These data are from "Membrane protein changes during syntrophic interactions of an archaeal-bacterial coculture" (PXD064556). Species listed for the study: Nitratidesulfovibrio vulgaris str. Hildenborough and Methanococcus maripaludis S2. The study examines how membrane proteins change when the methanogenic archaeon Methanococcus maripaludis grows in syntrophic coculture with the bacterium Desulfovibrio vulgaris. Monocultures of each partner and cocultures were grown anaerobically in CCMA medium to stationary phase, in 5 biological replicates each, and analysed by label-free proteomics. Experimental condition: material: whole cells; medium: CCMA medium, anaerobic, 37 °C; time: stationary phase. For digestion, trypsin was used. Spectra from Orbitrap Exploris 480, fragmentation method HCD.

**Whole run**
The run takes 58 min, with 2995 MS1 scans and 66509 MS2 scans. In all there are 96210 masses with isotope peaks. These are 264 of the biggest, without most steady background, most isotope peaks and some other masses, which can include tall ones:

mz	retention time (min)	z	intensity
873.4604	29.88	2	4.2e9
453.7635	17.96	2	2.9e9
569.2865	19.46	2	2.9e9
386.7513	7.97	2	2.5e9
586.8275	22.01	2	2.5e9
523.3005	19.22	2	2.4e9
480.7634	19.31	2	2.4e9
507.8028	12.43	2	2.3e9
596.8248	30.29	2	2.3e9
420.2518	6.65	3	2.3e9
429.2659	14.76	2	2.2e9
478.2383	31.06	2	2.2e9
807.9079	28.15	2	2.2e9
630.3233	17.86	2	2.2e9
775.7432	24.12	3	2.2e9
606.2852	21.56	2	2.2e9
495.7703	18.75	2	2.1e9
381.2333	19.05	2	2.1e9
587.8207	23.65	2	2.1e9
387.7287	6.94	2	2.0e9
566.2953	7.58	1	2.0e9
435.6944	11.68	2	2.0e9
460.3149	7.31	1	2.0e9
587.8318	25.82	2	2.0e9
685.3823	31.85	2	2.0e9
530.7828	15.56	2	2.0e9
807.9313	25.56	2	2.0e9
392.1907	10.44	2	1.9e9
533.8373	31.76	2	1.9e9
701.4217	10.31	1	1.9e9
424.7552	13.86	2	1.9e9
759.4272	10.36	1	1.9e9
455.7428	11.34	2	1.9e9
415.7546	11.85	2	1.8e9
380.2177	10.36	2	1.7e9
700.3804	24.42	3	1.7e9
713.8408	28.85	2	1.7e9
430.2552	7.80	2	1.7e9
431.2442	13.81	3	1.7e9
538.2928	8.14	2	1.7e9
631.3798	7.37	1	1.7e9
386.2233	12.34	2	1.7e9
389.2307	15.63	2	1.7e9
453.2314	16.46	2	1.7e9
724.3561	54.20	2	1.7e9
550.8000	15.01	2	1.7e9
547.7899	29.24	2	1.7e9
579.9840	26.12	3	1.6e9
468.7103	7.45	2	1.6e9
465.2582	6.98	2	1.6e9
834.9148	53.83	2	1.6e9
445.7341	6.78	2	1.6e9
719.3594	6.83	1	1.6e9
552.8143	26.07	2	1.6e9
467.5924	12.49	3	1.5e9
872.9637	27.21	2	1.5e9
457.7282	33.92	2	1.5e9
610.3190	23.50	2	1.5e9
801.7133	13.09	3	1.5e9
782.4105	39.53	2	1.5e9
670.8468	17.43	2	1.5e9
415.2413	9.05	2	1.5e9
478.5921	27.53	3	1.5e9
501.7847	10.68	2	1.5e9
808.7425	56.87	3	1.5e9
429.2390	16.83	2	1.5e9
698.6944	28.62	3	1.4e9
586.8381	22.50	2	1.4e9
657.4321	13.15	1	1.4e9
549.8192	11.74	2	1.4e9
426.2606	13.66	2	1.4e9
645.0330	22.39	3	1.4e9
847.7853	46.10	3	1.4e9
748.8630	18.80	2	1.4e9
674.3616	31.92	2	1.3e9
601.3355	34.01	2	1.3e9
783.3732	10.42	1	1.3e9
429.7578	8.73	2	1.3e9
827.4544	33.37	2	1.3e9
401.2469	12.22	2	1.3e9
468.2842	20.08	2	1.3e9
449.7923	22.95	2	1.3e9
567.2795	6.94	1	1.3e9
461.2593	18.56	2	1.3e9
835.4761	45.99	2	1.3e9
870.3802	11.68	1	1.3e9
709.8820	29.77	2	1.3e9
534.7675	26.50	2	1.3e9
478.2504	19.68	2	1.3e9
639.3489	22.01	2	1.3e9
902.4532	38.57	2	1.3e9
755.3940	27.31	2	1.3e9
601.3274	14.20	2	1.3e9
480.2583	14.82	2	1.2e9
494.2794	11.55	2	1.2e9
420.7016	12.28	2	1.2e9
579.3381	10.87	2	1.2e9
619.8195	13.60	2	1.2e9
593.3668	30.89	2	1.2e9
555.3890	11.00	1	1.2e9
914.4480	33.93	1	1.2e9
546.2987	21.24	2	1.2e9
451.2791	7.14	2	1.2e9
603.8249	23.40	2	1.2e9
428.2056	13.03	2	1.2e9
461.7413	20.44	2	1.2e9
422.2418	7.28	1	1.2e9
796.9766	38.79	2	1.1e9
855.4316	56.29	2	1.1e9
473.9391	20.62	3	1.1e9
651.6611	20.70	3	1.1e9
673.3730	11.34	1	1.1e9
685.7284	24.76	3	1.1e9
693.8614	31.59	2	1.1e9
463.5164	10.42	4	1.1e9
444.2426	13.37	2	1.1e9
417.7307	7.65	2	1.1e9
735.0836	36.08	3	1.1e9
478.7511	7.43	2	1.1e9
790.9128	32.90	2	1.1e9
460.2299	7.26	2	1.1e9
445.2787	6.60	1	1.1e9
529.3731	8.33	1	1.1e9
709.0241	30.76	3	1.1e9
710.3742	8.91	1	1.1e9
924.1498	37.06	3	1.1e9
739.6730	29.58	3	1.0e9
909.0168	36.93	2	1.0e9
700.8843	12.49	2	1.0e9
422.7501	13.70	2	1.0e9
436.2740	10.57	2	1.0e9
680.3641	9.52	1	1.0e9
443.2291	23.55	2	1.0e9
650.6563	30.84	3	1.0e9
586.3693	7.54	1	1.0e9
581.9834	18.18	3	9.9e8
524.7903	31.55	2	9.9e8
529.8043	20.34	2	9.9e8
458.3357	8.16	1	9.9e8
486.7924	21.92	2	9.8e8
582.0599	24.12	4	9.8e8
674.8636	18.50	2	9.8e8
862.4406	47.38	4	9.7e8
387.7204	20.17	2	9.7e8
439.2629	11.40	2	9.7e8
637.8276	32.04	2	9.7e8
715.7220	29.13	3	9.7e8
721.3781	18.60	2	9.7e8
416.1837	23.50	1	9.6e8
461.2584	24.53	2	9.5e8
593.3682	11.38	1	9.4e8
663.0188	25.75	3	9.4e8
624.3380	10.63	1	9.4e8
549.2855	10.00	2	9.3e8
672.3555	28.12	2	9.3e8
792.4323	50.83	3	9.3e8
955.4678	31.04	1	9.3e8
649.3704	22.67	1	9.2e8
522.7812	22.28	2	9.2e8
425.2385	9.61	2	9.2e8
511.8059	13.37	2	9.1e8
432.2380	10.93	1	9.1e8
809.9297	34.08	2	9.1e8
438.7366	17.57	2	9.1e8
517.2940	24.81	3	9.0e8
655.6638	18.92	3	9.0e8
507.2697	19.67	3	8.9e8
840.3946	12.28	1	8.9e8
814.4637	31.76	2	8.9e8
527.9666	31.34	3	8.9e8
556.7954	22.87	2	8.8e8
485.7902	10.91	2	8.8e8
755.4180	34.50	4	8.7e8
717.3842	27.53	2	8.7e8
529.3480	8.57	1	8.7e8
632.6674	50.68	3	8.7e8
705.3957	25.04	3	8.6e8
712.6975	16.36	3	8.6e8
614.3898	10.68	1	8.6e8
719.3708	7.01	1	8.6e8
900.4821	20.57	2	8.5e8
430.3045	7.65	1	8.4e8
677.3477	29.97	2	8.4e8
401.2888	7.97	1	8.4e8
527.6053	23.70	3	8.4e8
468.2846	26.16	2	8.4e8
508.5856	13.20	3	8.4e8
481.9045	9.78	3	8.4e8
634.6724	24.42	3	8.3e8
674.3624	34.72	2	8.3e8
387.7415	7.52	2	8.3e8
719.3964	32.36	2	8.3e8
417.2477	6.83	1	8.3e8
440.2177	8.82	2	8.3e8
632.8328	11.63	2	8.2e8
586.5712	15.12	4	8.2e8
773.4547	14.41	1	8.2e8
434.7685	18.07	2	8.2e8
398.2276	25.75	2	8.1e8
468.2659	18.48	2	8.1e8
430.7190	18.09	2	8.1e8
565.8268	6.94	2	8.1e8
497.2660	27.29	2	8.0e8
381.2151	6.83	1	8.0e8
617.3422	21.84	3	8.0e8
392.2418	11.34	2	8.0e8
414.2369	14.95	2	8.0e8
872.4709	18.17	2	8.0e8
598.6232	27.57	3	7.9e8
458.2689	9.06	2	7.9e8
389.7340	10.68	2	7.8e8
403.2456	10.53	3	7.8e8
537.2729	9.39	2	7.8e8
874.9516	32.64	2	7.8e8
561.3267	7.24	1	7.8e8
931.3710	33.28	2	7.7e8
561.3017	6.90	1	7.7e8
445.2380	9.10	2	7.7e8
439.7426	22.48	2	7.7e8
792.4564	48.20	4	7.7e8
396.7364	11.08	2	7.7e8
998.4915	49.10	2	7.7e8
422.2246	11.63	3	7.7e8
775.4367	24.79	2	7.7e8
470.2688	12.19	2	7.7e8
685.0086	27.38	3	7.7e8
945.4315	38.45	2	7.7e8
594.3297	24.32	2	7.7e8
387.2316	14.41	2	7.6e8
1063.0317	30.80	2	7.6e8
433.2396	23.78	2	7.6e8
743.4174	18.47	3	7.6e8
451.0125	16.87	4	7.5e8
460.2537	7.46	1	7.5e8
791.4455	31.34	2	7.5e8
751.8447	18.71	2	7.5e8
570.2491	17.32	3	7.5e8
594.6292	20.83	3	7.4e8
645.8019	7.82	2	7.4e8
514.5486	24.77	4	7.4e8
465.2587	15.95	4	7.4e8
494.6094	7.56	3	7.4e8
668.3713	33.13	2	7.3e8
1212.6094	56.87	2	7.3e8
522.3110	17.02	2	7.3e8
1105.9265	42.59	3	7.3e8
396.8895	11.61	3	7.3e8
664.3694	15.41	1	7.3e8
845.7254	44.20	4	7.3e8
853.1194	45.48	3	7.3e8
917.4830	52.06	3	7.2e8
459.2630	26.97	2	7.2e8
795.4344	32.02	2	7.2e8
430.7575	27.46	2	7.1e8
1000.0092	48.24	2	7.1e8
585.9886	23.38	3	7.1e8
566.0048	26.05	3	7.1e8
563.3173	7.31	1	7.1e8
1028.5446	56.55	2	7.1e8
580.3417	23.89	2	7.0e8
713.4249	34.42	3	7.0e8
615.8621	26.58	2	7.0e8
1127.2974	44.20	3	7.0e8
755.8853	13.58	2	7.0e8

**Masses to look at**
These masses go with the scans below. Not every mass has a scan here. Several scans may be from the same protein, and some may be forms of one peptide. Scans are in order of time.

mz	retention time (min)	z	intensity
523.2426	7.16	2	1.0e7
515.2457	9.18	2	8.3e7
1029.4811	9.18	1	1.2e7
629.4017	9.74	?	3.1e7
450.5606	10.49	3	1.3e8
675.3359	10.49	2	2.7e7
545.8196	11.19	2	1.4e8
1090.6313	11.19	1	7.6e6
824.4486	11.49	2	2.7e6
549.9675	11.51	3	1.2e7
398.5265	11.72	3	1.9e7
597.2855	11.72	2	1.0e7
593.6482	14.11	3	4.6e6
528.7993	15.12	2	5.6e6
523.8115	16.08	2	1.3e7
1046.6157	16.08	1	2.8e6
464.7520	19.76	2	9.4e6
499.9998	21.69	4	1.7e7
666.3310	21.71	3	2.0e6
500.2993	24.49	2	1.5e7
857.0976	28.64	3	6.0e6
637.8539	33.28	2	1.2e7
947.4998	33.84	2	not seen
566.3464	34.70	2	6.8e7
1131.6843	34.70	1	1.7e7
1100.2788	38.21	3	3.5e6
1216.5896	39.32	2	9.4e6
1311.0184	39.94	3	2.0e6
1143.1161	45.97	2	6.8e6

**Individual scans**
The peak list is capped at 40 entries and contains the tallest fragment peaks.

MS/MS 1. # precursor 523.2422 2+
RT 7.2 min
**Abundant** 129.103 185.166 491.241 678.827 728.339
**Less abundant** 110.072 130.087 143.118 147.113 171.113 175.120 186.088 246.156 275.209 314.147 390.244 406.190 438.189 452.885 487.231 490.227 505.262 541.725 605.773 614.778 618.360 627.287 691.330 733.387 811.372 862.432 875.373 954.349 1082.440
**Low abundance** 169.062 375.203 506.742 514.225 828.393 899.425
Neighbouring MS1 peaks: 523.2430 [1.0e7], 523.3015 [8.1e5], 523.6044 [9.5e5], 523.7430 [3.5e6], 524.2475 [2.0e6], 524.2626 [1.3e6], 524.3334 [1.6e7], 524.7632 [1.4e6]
Assignment: GLM[+15.9949]THDEAR - secure, 99%
Source protein: Small ribosomal subunit protein uS8 (rps8, Q6LXD8, Methanococcus maripaludis)
Fragment annotation: Imm-H (110.072), a2 (143.118), b2 (171.113), y1 (175.120), y2 (246.156), y5^2 (314.147), y3 (375.203), y7-CH4SO^2 (406.190), y7^2 (438.189), y4 (490.227), p-CH4SO^2 (491.241), y5 (627.287), y6 (728.339), y7-CH4SO (811.372), y7 (875.373)

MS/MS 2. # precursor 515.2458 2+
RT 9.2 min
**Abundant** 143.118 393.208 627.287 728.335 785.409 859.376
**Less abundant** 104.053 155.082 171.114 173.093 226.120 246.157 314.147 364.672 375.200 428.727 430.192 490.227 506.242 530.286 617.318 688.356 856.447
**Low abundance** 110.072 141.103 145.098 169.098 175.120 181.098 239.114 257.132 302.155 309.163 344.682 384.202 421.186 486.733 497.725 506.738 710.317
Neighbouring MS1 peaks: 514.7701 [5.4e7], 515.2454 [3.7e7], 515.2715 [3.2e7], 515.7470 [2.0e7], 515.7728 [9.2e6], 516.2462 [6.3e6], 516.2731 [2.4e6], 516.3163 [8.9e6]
Compared with scan 1, the neutral mass is about 15.99 Da lighter. Recurring here: scan 1's b2, y1, y2, y3, y4, y5, y5^2 and y6. Moved by the same mass, divided by the ion's charge: scan 1's y7 to 859.376, y7^2 to 430.192.
Assignment: GLMTHDEAR - secure, 99%
Source protein: Small ribosomal subunit protein uS8 (rps8, Q6LXD8, Methanococcus maripaludis)
Fragment annotation: Imm-M (104.053), Imm-H (110.072), a2 (143.118), b2 (171.114), y1 (175.120), int. TH (239.114), y2 (246.157), b3 (302.155), y5^2 (314.147), y6^2 (364.672), y3 (375.200), y7-H2O^2 (421.186), y7^2 (430.192), y8^2 (486.733), y4 (490.227), p-H2O^2 (506.242), y5 (627.287), y6 (728.335), y7 (859.376)
Further peaks fit a co-eluting peptide: ATAPASHAFR [z=2] - b2 (173.093), y4 (530.286), y5 (617.318), y6 (688.356), y7 (785.409), y8 (856.447)

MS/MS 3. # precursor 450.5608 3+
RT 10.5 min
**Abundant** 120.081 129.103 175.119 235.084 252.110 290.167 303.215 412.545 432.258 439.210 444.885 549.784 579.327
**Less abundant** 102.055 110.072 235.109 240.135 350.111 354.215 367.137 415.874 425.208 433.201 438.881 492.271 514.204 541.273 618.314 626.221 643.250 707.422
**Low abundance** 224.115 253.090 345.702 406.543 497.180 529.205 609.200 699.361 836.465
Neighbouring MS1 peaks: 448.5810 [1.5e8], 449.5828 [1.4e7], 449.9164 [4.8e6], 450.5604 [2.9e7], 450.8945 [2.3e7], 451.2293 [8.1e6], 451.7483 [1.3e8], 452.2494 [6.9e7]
Assignment: NHDFEKFEKR - secure, 99%
Source protein: Small ribosomal subunit protein uS8 (rps8, Q6LXD8, Methanococcus maripaludis)
Fragment annotation: Imm-E (102.055), Imm-H (110.072), Imm-F (120.081), y1 (175.119), a2 (224.115), b2-NH3 (235.084), b2 (252.110), y4^2 (290.167), y2 (303.215), y5-NH3^2 (345.702), b3-NH3 (350.111), y5^2 (354.215), b3 (367.137), y9^3 (412.545), y3 (432.258), p-NH3^3 (444.885), y7^2 (492.271), b4-NH3 (497.180), b4 (514.204), int. HDFE (529.205), y8-NH3^2 (541.273), y8^2 (549.784), y4 (579.327), y9^2 (618.314), b5-NH3 (626.221), b5 (643.250), y5 (707.422), y6 (836.465)

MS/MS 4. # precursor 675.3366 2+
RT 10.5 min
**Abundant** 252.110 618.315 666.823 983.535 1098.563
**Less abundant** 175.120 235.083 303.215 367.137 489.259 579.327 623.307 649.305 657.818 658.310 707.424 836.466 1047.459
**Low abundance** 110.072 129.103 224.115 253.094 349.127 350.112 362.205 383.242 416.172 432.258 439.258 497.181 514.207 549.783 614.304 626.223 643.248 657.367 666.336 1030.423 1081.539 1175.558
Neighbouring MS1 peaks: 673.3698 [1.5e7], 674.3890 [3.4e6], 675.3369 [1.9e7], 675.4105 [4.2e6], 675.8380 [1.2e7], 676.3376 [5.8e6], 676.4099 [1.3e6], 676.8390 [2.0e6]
Same neutral mass as scan 3, at another charge and at about the same time. Recurring here: that scan's y1, y2, y3, y4, y5, y6, y8^2 and y9^2.
Assignment: NHDFEKFEKR - secure, 99%
Source protein: Small ribosomal subunit protein uS8 (rps8, Q6LXD8, Methanococcus maripaludis)
Fragment annotation: Imm-H (110.072), y1 (175.120), a2 (224.115), b2-NH3 (235.083), b2 (252.110), int. HD (253.094), y2 (303.215), b3-H2O (349.127), b3-NH3 (350.112), b3 (367.137), y3 (432.258), b4-NH3 (497.181), b4 (514.207), y8^2 (549.783), y4 (579.327), y9^2 (618.315), b5-NH3 (626.223), b5 (643.248), p-H2O^2 (666.336), p-NH3^2 (666.823), y5 (707.424), y6 (836.466), y7 (983.535), b8-NH3 (1030.423), b8 (1047.459), y8-NH3 (1081.539), y8 (1098.563), b9 (1175.558)

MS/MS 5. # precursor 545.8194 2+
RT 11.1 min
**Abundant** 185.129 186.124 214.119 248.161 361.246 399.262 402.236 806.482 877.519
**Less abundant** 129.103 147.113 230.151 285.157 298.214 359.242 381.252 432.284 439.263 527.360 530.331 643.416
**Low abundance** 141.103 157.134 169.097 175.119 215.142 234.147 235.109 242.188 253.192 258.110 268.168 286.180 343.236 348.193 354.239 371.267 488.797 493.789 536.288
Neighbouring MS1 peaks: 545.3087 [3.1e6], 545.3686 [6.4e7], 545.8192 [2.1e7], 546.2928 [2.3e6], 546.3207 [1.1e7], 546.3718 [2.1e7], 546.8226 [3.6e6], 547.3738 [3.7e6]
Assignment: NVAYLKPASK - secure, 99%
Source protein: Small ribosomal subunit protein uS8 (rps8, Q6LXD8, Methanococcus maripaludis)
Fragment annotation: y1-H2O (129.103), int. PA-CO (141.103), y1 (147.113), int. PA (169.097), a2 (186.124), b2 (214.119), y2 (234.147), int. AY (235.109), int. LK (242.188), b3 (285.157), int. AYL (348.193), y4 (402.236), y8^2 (439.263), y9^2 (488.797), y5 (530.331), y6 (643.416), y7 (806.482), y8 (877.519)

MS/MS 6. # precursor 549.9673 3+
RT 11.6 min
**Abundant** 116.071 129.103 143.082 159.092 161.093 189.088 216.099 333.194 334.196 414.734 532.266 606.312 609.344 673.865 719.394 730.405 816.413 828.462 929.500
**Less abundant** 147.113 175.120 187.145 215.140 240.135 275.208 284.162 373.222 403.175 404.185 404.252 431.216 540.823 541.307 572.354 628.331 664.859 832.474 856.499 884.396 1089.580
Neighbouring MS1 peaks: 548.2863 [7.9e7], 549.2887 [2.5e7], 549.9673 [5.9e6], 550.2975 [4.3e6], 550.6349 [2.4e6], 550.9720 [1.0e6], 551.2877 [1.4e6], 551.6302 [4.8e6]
Assignment: STLEKEQIISDEKK - secure, 99%
Source protein: Acetylornithine aminotransferase (argD, Q6LY90, Methanococcus maripaludis)
Fragment annotation: y1-H2O (129.103), y1 (147.113), a2 (161.093), int. TL-CO (187.145), b2 (189.088), int. TL (215.140), y2 (275.208), b3-H2O (284.162), y3 (404.252), b4 (431.216), y5 (606.312), y10^2 (609.344), y11-H2O^2 (664.859), y11^2 (673.865), y6 (719.394), y12^2 (730.405), b7 (816.413), y7 (832.474), b8 (929.500), y9 (1089.580)

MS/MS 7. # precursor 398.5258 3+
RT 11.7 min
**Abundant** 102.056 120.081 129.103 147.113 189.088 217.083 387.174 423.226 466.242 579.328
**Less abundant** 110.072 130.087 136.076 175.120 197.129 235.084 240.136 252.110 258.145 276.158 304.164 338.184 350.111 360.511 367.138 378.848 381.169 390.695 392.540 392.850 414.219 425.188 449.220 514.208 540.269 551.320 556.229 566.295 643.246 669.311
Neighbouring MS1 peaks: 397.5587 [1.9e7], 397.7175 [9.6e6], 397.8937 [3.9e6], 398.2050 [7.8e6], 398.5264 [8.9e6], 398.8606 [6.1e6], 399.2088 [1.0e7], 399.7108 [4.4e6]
Compared with scan 4, this peptide measures about 156.10 Da lighter. Shared peaks include scan 4's b2, b3, b4 and b5. Shifted by that mass, divided by the ion's charge: scan 4's y2 to 147.113 (y1 here), y3 to 276.158 (y2 here), y4 to 423.226 (y3 here), y5 to 551.320 (y4 here), y9^2 to 540.269 (y8^2 here).
Assignment: NHDFEKFEK - secure, 99%
Source protein: Small ribosomal subunit protein uS8 (rps8, Q6LXD8, Methanococcus maripaludis)
Fragment annotation: Imm-E (102.056), Imm-H (110.072), Imm-F (120.081), y1-H2O (129.103), y1-NH3 (130.087), y1 (147.113), b2-NH3 (235.084), b2 (252.110), y2-H2O (258.145), y2 (276.158), b3-NH3 (350.111), y8^3 (360.511), b3 (367.138), p-NH3^3 (392.850), y6^2 (414.219), y3 (423.226), b4 (514.208), y8^2 (540.269), y4 (551.320), b5 (643.246)

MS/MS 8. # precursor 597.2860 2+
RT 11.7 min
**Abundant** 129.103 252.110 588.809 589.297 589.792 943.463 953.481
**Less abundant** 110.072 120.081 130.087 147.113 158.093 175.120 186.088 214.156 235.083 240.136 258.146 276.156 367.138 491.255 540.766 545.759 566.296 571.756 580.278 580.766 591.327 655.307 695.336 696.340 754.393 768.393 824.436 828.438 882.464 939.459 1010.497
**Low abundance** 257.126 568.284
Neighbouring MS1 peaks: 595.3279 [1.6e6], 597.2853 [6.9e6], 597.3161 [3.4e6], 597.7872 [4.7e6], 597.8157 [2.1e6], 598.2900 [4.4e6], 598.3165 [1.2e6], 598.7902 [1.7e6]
The same neutral mass as scan 7, at another charge and at about the same time. The peaks in common include scan 7's b2, b3, y1 and y2.
Assignment: NHDFEKFEK - secure, 99%
Source protein: Small ribosomal subunit protein uS8 (rps8, Q6LXD8, Methanococcus maripaludis)
Fragment annotation: Imm-H (110.072), Imm-F (120.081), y1-H2O (129.103), y1-NH3 (130.087), y1 (147.113), b2-NH3 (235.083), b2 (252.110), y2-H2O (258.146), y2 (276.156), b3 (367.138)

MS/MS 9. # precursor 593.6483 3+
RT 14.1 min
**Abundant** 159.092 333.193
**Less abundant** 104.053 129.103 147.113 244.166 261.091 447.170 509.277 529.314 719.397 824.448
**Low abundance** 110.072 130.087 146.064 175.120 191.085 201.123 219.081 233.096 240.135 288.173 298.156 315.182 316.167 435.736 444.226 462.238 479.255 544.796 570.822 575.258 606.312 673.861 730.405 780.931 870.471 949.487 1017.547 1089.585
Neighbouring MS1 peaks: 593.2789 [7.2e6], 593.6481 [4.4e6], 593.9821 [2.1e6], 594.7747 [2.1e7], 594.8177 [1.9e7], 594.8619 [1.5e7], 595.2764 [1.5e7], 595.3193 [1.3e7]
Relative to scan 6, this peptide measures about 131.04 Da heavier. Shared peaks include scan 6's y1, y5, y6, y9, y11^2 and y12^2.
Assignment: MSTLEKEQIISDEKK - secure, 99%
Source protein: Acetylornithine aminotransferase (argD, Q6LY90, Methanococcus maripaludis)
Fragment annotation: Imm-M (104.053), y1-H2O (129.103), y1-NH3 (130.087), y1 (147.113), a2 (191.085), b2 (219.081), y5 (606.312), y11^2 (673.861), y6 (719.397), y12^2 (730.405), y13^2 (780.931), y14^2 (824.448), y9 (1089.585)

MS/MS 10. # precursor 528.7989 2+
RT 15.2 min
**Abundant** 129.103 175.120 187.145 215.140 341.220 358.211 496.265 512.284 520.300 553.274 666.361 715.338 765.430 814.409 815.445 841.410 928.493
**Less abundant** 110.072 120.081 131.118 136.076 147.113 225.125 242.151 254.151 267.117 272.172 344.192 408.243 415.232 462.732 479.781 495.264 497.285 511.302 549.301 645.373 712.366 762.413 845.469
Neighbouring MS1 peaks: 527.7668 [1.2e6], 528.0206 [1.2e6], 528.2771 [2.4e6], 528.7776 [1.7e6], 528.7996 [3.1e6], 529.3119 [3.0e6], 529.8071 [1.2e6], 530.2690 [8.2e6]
Assignment: KYVIGTYGR - secure, 99%
Source protein: Acetylornithine aminotransferase (argD, Q6LY90, Methanococcus maripaludis)
Fragment annotation: Imm-Y (136.076), y1 (175.120), b5-H2O^2 (272.172), y5 (553.274), y6 (666.361), y7 (765.430), y8 (928.493)

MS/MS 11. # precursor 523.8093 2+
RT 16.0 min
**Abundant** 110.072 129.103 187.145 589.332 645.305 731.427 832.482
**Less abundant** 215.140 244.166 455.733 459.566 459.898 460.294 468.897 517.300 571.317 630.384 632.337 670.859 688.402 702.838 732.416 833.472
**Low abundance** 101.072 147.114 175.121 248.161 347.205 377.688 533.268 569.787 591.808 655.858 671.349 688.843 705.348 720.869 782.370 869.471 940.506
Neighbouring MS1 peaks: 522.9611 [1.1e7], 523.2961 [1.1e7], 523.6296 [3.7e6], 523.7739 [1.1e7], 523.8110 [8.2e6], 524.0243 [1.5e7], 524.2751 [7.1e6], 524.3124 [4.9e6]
Assignment: TLTTITATPK - secure, 99%
Source protein: Acetylornithine aminotransferase (argD, Q6LY90, Methanococcus maripaludis)
Fragment annotation: y1-H2O (129.103), y1 (147.114), a2 (187.145), b2 (215.140), y2 (244.166), y5 (517.300), y6 (630.384), y7 (731.427), y8 (832.482)
Further peaks fit a co-eluting peptide: MRELDHKLDEHVELATR [z=4] - y1 (175.121), y3 (347.205), y5 (589.332), b5 (645.305), y6 (688.402), b6 (782.370)

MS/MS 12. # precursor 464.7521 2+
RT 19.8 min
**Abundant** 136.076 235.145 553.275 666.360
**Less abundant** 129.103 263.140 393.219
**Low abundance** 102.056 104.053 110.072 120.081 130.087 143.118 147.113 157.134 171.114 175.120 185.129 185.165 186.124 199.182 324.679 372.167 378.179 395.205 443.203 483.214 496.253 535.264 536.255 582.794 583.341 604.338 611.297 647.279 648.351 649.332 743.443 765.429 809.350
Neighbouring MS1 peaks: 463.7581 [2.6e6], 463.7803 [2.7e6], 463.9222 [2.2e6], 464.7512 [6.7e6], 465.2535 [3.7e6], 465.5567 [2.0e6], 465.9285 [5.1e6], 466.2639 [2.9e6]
Relative to scan 10, this peptide measures about 128.09 Da lighter. The peaks in common include scan 10's y1, y5, y6 and y7.
Assignment: YVIGTYGR - secure, 99%
Source protein: Acetylornithine aminotransferase (argD, Q6LY90, Methanococcus maripaludis)
Fragment annotation: Imm-Y (136.076), int. IG-CO (143.118), int. IG (171.114), y1 (175.120), a2 (235.145), b2 (263.140), y6-H2O^2 (324.679), y3-NH3 (378.179), y3 (395.205), y4 (496.253), y5-H2O (535.264), y5 (553.275), y6-H2O (648.351), y6-NH3 (649.332), y6 (666.360), y7 (765.429)

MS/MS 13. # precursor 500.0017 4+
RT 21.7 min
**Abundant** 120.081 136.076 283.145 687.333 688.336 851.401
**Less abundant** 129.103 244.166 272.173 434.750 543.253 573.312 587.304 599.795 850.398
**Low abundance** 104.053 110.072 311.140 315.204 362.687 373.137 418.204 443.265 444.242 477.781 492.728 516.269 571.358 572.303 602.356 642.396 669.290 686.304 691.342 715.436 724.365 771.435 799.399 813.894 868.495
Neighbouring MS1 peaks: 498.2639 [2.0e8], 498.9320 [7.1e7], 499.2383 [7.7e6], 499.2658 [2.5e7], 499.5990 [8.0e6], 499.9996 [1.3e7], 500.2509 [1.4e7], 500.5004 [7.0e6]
Assignment: ANGKEGEIITMEHAFHGR - probable, 90%
Source protein: Acetylornithine aminotransferase (argD, Q6LY90, Methanococcus maripaludis)
Fragment annotation: Imm-M (104.053), Imm-H (110.072), Imm-F (120.081), y6^2 (362.687), y7-H2O^2 (418.204), y8^2 (492.728), y4 (516.269), y9^2 (543.253), y5 (587.304), y10^2 (599.795), b7-NH3 (669.290), b7 (686.304), y6 (724.365), b8 (799.399), y14^2 (813.894)

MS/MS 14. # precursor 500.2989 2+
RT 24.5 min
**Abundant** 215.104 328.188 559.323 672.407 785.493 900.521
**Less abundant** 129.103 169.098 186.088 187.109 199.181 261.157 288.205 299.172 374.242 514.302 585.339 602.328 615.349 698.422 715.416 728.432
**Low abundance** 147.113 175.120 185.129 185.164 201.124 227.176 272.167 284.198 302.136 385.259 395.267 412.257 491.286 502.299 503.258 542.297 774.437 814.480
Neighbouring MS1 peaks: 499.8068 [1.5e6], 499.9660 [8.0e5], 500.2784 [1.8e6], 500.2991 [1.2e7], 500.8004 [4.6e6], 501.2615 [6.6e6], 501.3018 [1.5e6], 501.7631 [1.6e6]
Assignment: VDLIGQINK - secure, 99%
Source protein: Small ribosomal subunit protein uS8 (rps8, Q6LXD8, Methanococcus maripaludis)
Fragment annotation: y1-H2O (129.103), y1 (147.113), int. GQ (186.088), a2 (187.109), int. LI-CO (199.181), b2 (215.104), int. LI (227.176), y2 (261.157), int. IGQ (299.172), b3 (328.188), y3 (374.242), int. LIGQ (412.257), y4 (502.299), y5-NH3 (542.297), y5 (559.323), y6 (672.407), y7 (785.493), y8 (900.521)
Further peaks fit a co-eluting peptide: LAVLVDGGVR [z=2] - y1 (175.120), b2 (185.129), b3 (284.198), y5 (503.258), y6 (602.328), y7 (715.416), y8 (814.480)

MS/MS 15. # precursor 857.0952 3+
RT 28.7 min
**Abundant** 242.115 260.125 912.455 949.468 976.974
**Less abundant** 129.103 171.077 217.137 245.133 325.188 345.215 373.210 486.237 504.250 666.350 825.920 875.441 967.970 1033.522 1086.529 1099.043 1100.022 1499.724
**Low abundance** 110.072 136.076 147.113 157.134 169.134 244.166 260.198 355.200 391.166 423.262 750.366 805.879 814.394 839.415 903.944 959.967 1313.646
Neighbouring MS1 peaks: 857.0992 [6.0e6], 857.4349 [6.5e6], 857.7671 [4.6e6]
Assignment: TSAIMIEPVQGEGGIHPADNEYLK - secure, 99%
Source protein: Acetylornithine aminotransferase (argD, Q6LY90, Methanococcus maripaludis)
Fragment annotation: Imm-H (110.072), y1-H2O (129.103), Imm-Y (136.076), y1 (147.113), b2-H2O (171.077), int. IM-CO (217.137), b3-H2O (242.115), int. IM (245.133), b3 (260.125), y2 (260.198), int. PVQ (325.188), a4 (345.215), b4-H2O (355.200), b4 (373.210), y3 (423.262), b5-H2O (486.237), b5 (504.250), y5 (666.350), y14^2 (750.366), y15-NH3^2 (805.879), y15^2 (814.394), y17-NH3^2 (903.944), y17^2 (912.455), y8 (949.468), y18-H2O^2 (967.970), y18^2 (976.974), y19^2 (1033.522), y9 (1086.529), y20^2 (1099.043), b13 (1313.646), y14 (1499.724)

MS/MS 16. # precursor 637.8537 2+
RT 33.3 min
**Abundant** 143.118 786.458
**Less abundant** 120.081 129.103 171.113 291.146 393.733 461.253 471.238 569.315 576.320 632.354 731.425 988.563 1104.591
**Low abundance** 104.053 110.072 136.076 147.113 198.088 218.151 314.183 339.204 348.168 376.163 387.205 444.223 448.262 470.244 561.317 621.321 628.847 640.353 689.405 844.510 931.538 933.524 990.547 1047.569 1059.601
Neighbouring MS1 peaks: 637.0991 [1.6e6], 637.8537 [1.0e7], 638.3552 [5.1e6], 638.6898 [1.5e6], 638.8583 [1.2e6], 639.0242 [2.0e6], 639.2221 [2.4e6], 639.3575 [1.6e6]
Assignment: GLGGGFPIGAMVAK - secure, 99%
Source protein: Acetylornithine aminotransferase (argD, Q6LY90, Methanococcus maripaludis)
Fragment annotation: Imm-M (104.053), Imm-F (120.081), y1-H2O (129.103), a2 (143.118), y1 (147.113), b2 (171.113), y2 (218.151), int. PIGA (339.204), y8^2 (393.733), y4 (448.262), int. PIGAM (470.244), b6-H2O (471.238), int. PIGAMV (569.315), y6 (576.320), p-H2O^2 (628.847), y7 (689.405), y8 (786.458), y9 (933.524), y10 (990.547), y11 (1047.569), y12 (1104.591)

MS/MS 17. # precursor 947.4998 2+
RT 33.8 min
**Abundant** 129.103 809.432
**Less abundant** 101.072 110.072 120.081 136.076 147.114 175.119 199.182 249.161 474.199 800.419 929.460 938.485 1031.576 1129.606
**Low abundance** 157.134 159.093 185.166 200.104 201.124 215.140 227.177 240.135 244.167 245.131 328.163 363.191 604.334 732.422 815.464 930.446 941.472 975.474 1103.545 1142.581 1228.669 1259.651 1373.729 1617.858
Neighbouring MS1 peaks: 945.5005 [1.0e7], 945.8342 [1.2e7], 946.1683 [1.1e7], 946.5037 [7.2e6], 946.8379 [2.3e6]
Assignment: YIPFNDIDALKAGISEK - probable, 90%
Source protein: Acetylornithine aminotransferase (argD, Q6LY90, Methanococcus maripaludis)
Fragment annotation: Imm-F (120.081), y1-H2O (129.103), Imm-Y (136.076), y1 (147.114), int. IS (201.124), int. PF (245.131), a2 (249.161), y3 (363.191), int. PFND (474.199), y6 (604.334), y7 (732.422), y15-H2O^2 (800.419), y15^2 (809.432), y10 (1031.576), y13 (1373.729), y15 (1617.858)

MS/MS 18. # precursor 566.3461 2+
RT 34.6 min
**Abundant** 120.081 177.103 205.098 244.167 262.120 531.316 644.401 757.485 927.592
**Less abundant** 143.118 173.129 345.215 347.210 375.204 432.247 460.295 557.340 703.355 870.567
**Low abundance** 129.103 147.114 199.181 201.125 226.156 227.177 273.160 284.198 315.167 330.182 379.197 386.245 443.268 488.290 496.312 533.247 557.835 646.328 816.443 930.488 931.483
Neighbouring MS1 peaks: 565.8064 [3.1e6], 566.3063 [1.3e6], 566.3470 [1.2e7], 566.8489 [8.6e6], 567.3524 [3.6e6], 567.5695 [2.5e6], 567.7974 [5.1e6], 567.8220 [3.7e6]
Assignment: GFGLLIVSTPK - secure, 99%
Source protein: Small ribosomal subunit protein uS8 (rps8, Q6LXD8, Methanococcus maripaludis)
Fragment annotation: Imm-F (120.081), y1-H2O (129.103), y1 (147.114), a2 (177.103), int. LL-CO (199.181), b2 (205.098), y2-H2O (226.156), int. LL (227.177), y2 (244.167), b3 (262.120), int. GLL (284.198), y3 (345.215), a4 (347.210), b4 (375.204), y4 (432.247), a5 (460.295), b5 (488.290), y5 (531.316), p-H2O^2 (557.340), p-NH3^2 (557.835), y6 (644.401), y7 (757.485), y8 (870.567), y9 (927.592)

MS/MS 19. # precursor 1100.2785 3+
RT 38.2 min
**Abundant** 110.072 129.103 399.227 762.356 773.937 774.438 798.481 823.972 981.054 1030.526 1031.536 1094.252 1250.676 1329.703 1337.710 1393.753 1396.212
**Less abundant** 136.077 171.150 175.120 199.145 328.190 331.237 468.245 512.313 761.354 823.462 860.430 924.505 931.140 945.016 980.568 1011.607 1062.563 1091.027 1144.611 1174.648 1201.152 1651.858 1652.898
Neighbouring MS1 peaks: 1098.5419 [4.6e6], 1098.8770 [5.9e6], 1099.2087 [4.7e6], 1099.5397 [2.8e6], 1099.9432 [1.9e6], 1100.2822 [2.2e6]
Assignment: VVEAIKN[+0.9840]QAETLIHVSNIYYNVPQIELAK with an M+1 precursor - uncertain, 60%; alternatively VVEAIKNQAETLIHVSN[+0.9840]IYYNVPQIELAK with an M+1 precursor - outside chance, 20%; alternatively VVEAIKNQ[+0.9840]AETLIHVSNIYYNVPQIELAK with an M+1 precursor - outside chance, 10%
Source protein: Acetylornithine aminotransferase (argD, Q6LY90, Methanococcus maripaludis)
Fragment annotation (first sequence): Imm-H (110.072), y1-H2O (129.103), Imm-Y (136.077), a2 (171.150), b2 (199.145), b3 (328.190), y3 (331.237), b4 (399.227), b5 (512.313), b14^2 (774.438), y7 (798.481), b15^2 (823.972), b17^2 (924.505), b18^2 (981.054), y9 (1011.607), p-NH3^3 (1094.252), y10 (1174.648), b22^2 (1250.676), y23^2 (1329.703), y11 (1337.710), y24^2 (1393.753)

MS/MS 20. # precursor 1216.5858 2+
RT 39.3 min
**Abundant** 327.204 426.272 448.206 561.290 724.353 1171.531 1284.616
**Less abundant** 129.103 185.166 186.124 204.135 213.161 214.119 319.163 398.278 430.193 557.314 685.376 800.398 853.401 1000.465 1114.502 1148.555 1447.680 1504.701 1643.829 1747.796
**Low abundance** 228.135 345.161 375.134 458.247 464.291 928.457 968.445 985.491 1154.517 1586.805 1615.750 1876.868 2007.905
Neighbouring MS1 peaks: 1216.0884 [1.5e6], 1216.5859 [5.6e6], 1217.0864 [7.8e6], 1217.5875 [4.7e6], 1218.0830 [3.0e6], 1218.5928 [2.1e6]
Assignment: VLNVMQDQGYIGNFEYIEDGK - secure, 99%
Source protein: Small ribosomal subunit protein uS8 (rps8, Q6LXD8, Methanococcus maripaludis)
Fragment annotation: y1-H2O (129.103), a2 (185.166), y2-H2O (186.124), y2 (204.135), b2 (213.161), int. NV (214.119), int. LN (228.135), y3 (319.163), b3 (327.204), int. NVM (345.161), int. MQD (375.134), a4 (398.278), b4 (426.272), y4-H2O (430.193), y4 (448.206), int. LNVM (458.247), b5 (557.314), y5 (561.290), b6 (685.376), y6 (724.353), b7 (800.398), y7 (853.401), b8 (928.457), b9 (985.491), y8 (1000.465), y9 (1114.502), b10 (1148.555), y10 (1171.531), y11 (1284.616), y12 (1447.680), y13 (1504.701), y15 (1747.796)

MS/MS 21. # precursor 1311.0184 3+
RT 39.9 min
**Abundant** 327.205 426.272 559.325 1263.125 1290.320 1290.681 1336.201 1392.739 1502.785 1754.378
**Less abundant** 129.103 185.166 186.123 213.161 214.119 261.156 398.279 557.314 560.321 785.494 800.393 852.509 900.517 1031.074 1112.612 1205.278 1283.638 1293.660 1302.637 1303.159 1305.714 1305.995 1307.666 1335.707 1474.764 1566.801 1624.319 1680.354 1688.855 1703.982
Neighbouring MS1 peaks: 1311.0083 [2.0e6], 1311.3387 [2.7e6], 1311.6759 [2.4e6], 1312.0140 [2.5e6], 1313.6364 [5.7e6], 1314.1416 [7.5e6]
Compared with scan 20, the neutral mass is about 1498.88 Da heavier. The peaks in common include that scan's b2, b3, b4, b5 and b7.
Assignment: VLNVMQDQGYIGNFEYIEDGKAGVYKVDLIGQINK - probable, 90%
Source protein: Small ribosomal subunit protein uS8 (rps8, Q6LXD8, Methanococcus maripaludis)
Fragment annotation: y1-H2O (129.103), a2 (185.166), b2 (213.161), y2 (261.156), b3 (327.205), a4 (398.279), b4 (426.272), b5 (557.314), y5 (559.325), y7 (785.494), b7 (800.393), y8 (900.517), y24^2 (1335.707)

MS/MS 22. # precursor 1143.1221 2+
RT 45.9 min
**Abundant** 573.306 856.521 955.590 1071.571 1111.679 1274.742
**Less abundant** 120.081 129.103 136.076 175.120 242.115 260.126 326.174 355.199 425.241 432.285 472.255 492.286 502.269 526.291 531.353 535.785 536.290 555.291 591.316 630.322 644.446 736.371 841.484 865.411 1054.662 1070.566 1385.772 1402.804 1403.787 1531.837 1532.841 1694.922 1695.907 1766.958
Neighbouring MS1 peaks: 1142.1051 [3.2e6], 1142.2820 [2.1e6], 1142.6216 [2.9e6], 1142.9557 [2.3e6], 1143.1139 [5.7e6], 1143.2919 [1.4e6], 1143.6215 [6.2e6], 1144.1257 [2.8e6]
Assignment: TGTLFAYEQYGVVPDIVTLAK - probable, 90%
Source protein: Acetylornithine aminotransferase (argD, Q6LY90, Methanococcus maripaludis)
Fragment annotation: Imm-F (120.081), y1-H2O (129.103), Imm-Y (136.076), b3-H2O (242.115), b3 (260.126), int. PDI (326.174), b4-H2O (355.199), int. VPDI (425.241), y4 (432.285), b5-H2O (502.269), int. PDIVT (526.291), y5 (531.353), b6-H2O (573.306), b6 (591.316), y6 (644.446), b7-H2O (736.371), y8 (856.521), b8-H2O (865.411), y9 (955.590), y10 (1054.662), y11 (1111.679), y12 (1274.742), y13-NH3 (1385.772), y13 (1402.804), y14 (1531.837), y14 isotope (1532.841), y15 (1694.922)

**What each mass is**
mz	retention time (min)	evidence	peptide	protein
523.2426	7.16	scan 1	GLM[+15.9949]THDEAR	rps8
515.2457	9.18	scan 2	GLMTHDEAR	rps8
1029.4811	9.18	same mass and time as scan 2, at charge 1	GLMTHDEAR	rps8
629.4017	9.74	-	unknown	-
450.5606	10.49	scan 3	NHDFEKFEKR	rps8
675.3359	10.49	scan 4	NHDFEKFEKR	rps8
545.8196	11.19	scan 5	NVAYLKPASK	rps8
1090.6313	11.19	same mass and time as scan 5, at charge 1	NVAYLKPASK	rps8
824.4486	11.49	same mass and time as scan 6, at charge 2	STLEKEQIISDEKK	argD
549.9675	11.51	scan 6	STLEKEQIISDEKK	argD
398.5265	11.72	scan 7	NHDFEKFEK	rps8
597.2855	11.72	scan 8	NHDFEKFEK	rps8
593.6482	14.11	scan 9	MSTLEKEQIISDEKK	argD
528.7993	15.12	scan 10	KYVIGTYGR	argD
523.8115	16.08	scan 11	TLTTITATPK	argD
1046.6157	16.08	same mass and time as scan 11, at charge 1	TLTTITATPK	argD
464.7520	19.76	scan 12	YVIGTYGR	argD
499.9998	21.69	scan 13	ANGKEGEIITMEHAFHGR	argD
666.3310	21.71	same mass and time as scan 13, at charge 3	ANGKEGEIITMEHAFHGR	argD
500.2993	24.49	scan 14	VDLIGQINK	rps8
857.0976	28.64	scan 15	TSAIMIEPVQGEGGIHPADNEYLK	argD
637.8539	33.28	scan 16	GLGGGFPIGAMVAK	argD
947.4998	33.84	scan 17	YIPFNDIDALKAGISEK	argD
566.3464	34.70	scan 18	GFGLLIVSTPK	rps8
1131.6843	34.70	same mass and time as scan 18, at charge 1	GFGLLIVSTPK	rps8
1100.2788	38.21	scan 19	VVEAIKN[+0.9840]QAETLIHVSNIYYNVPQIELAK with an M+1 precursor (uncertain)	argD
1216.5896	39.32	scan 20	VLNVMQDQGYIGNFEYIEDGK	rps8
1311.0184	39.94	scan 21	VLNVMQDQGYIGNFEYIEDGKAGVYKVDLIGQINK	rps8
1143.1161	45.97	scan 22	TGTLFAYEQYGVVPDIVTLAK	argD

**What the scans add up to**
- Scans 1, 2, 3, 4, 5, 7, 8, 14, 18, 20 and 21: 8 peptides of Small ribosomal subunit protein uS8 (rps8, Q6LXD8, Methanococcus maripaludis). These scans cover residues 23-32, 37-71, 83-92 and 98-117 of its 130 residues.
- Scans 6, 9, 10, 11, 12, 13, 15, 16, 17, 19 and 22: 11 peptides of Acetylornithine aminotransferase (argD, Q6LY90, Methanococcus maripaludis). These scans cover residues 1-23, 63-91, 125-152, 168-208 and 233-267 of its 395 residues.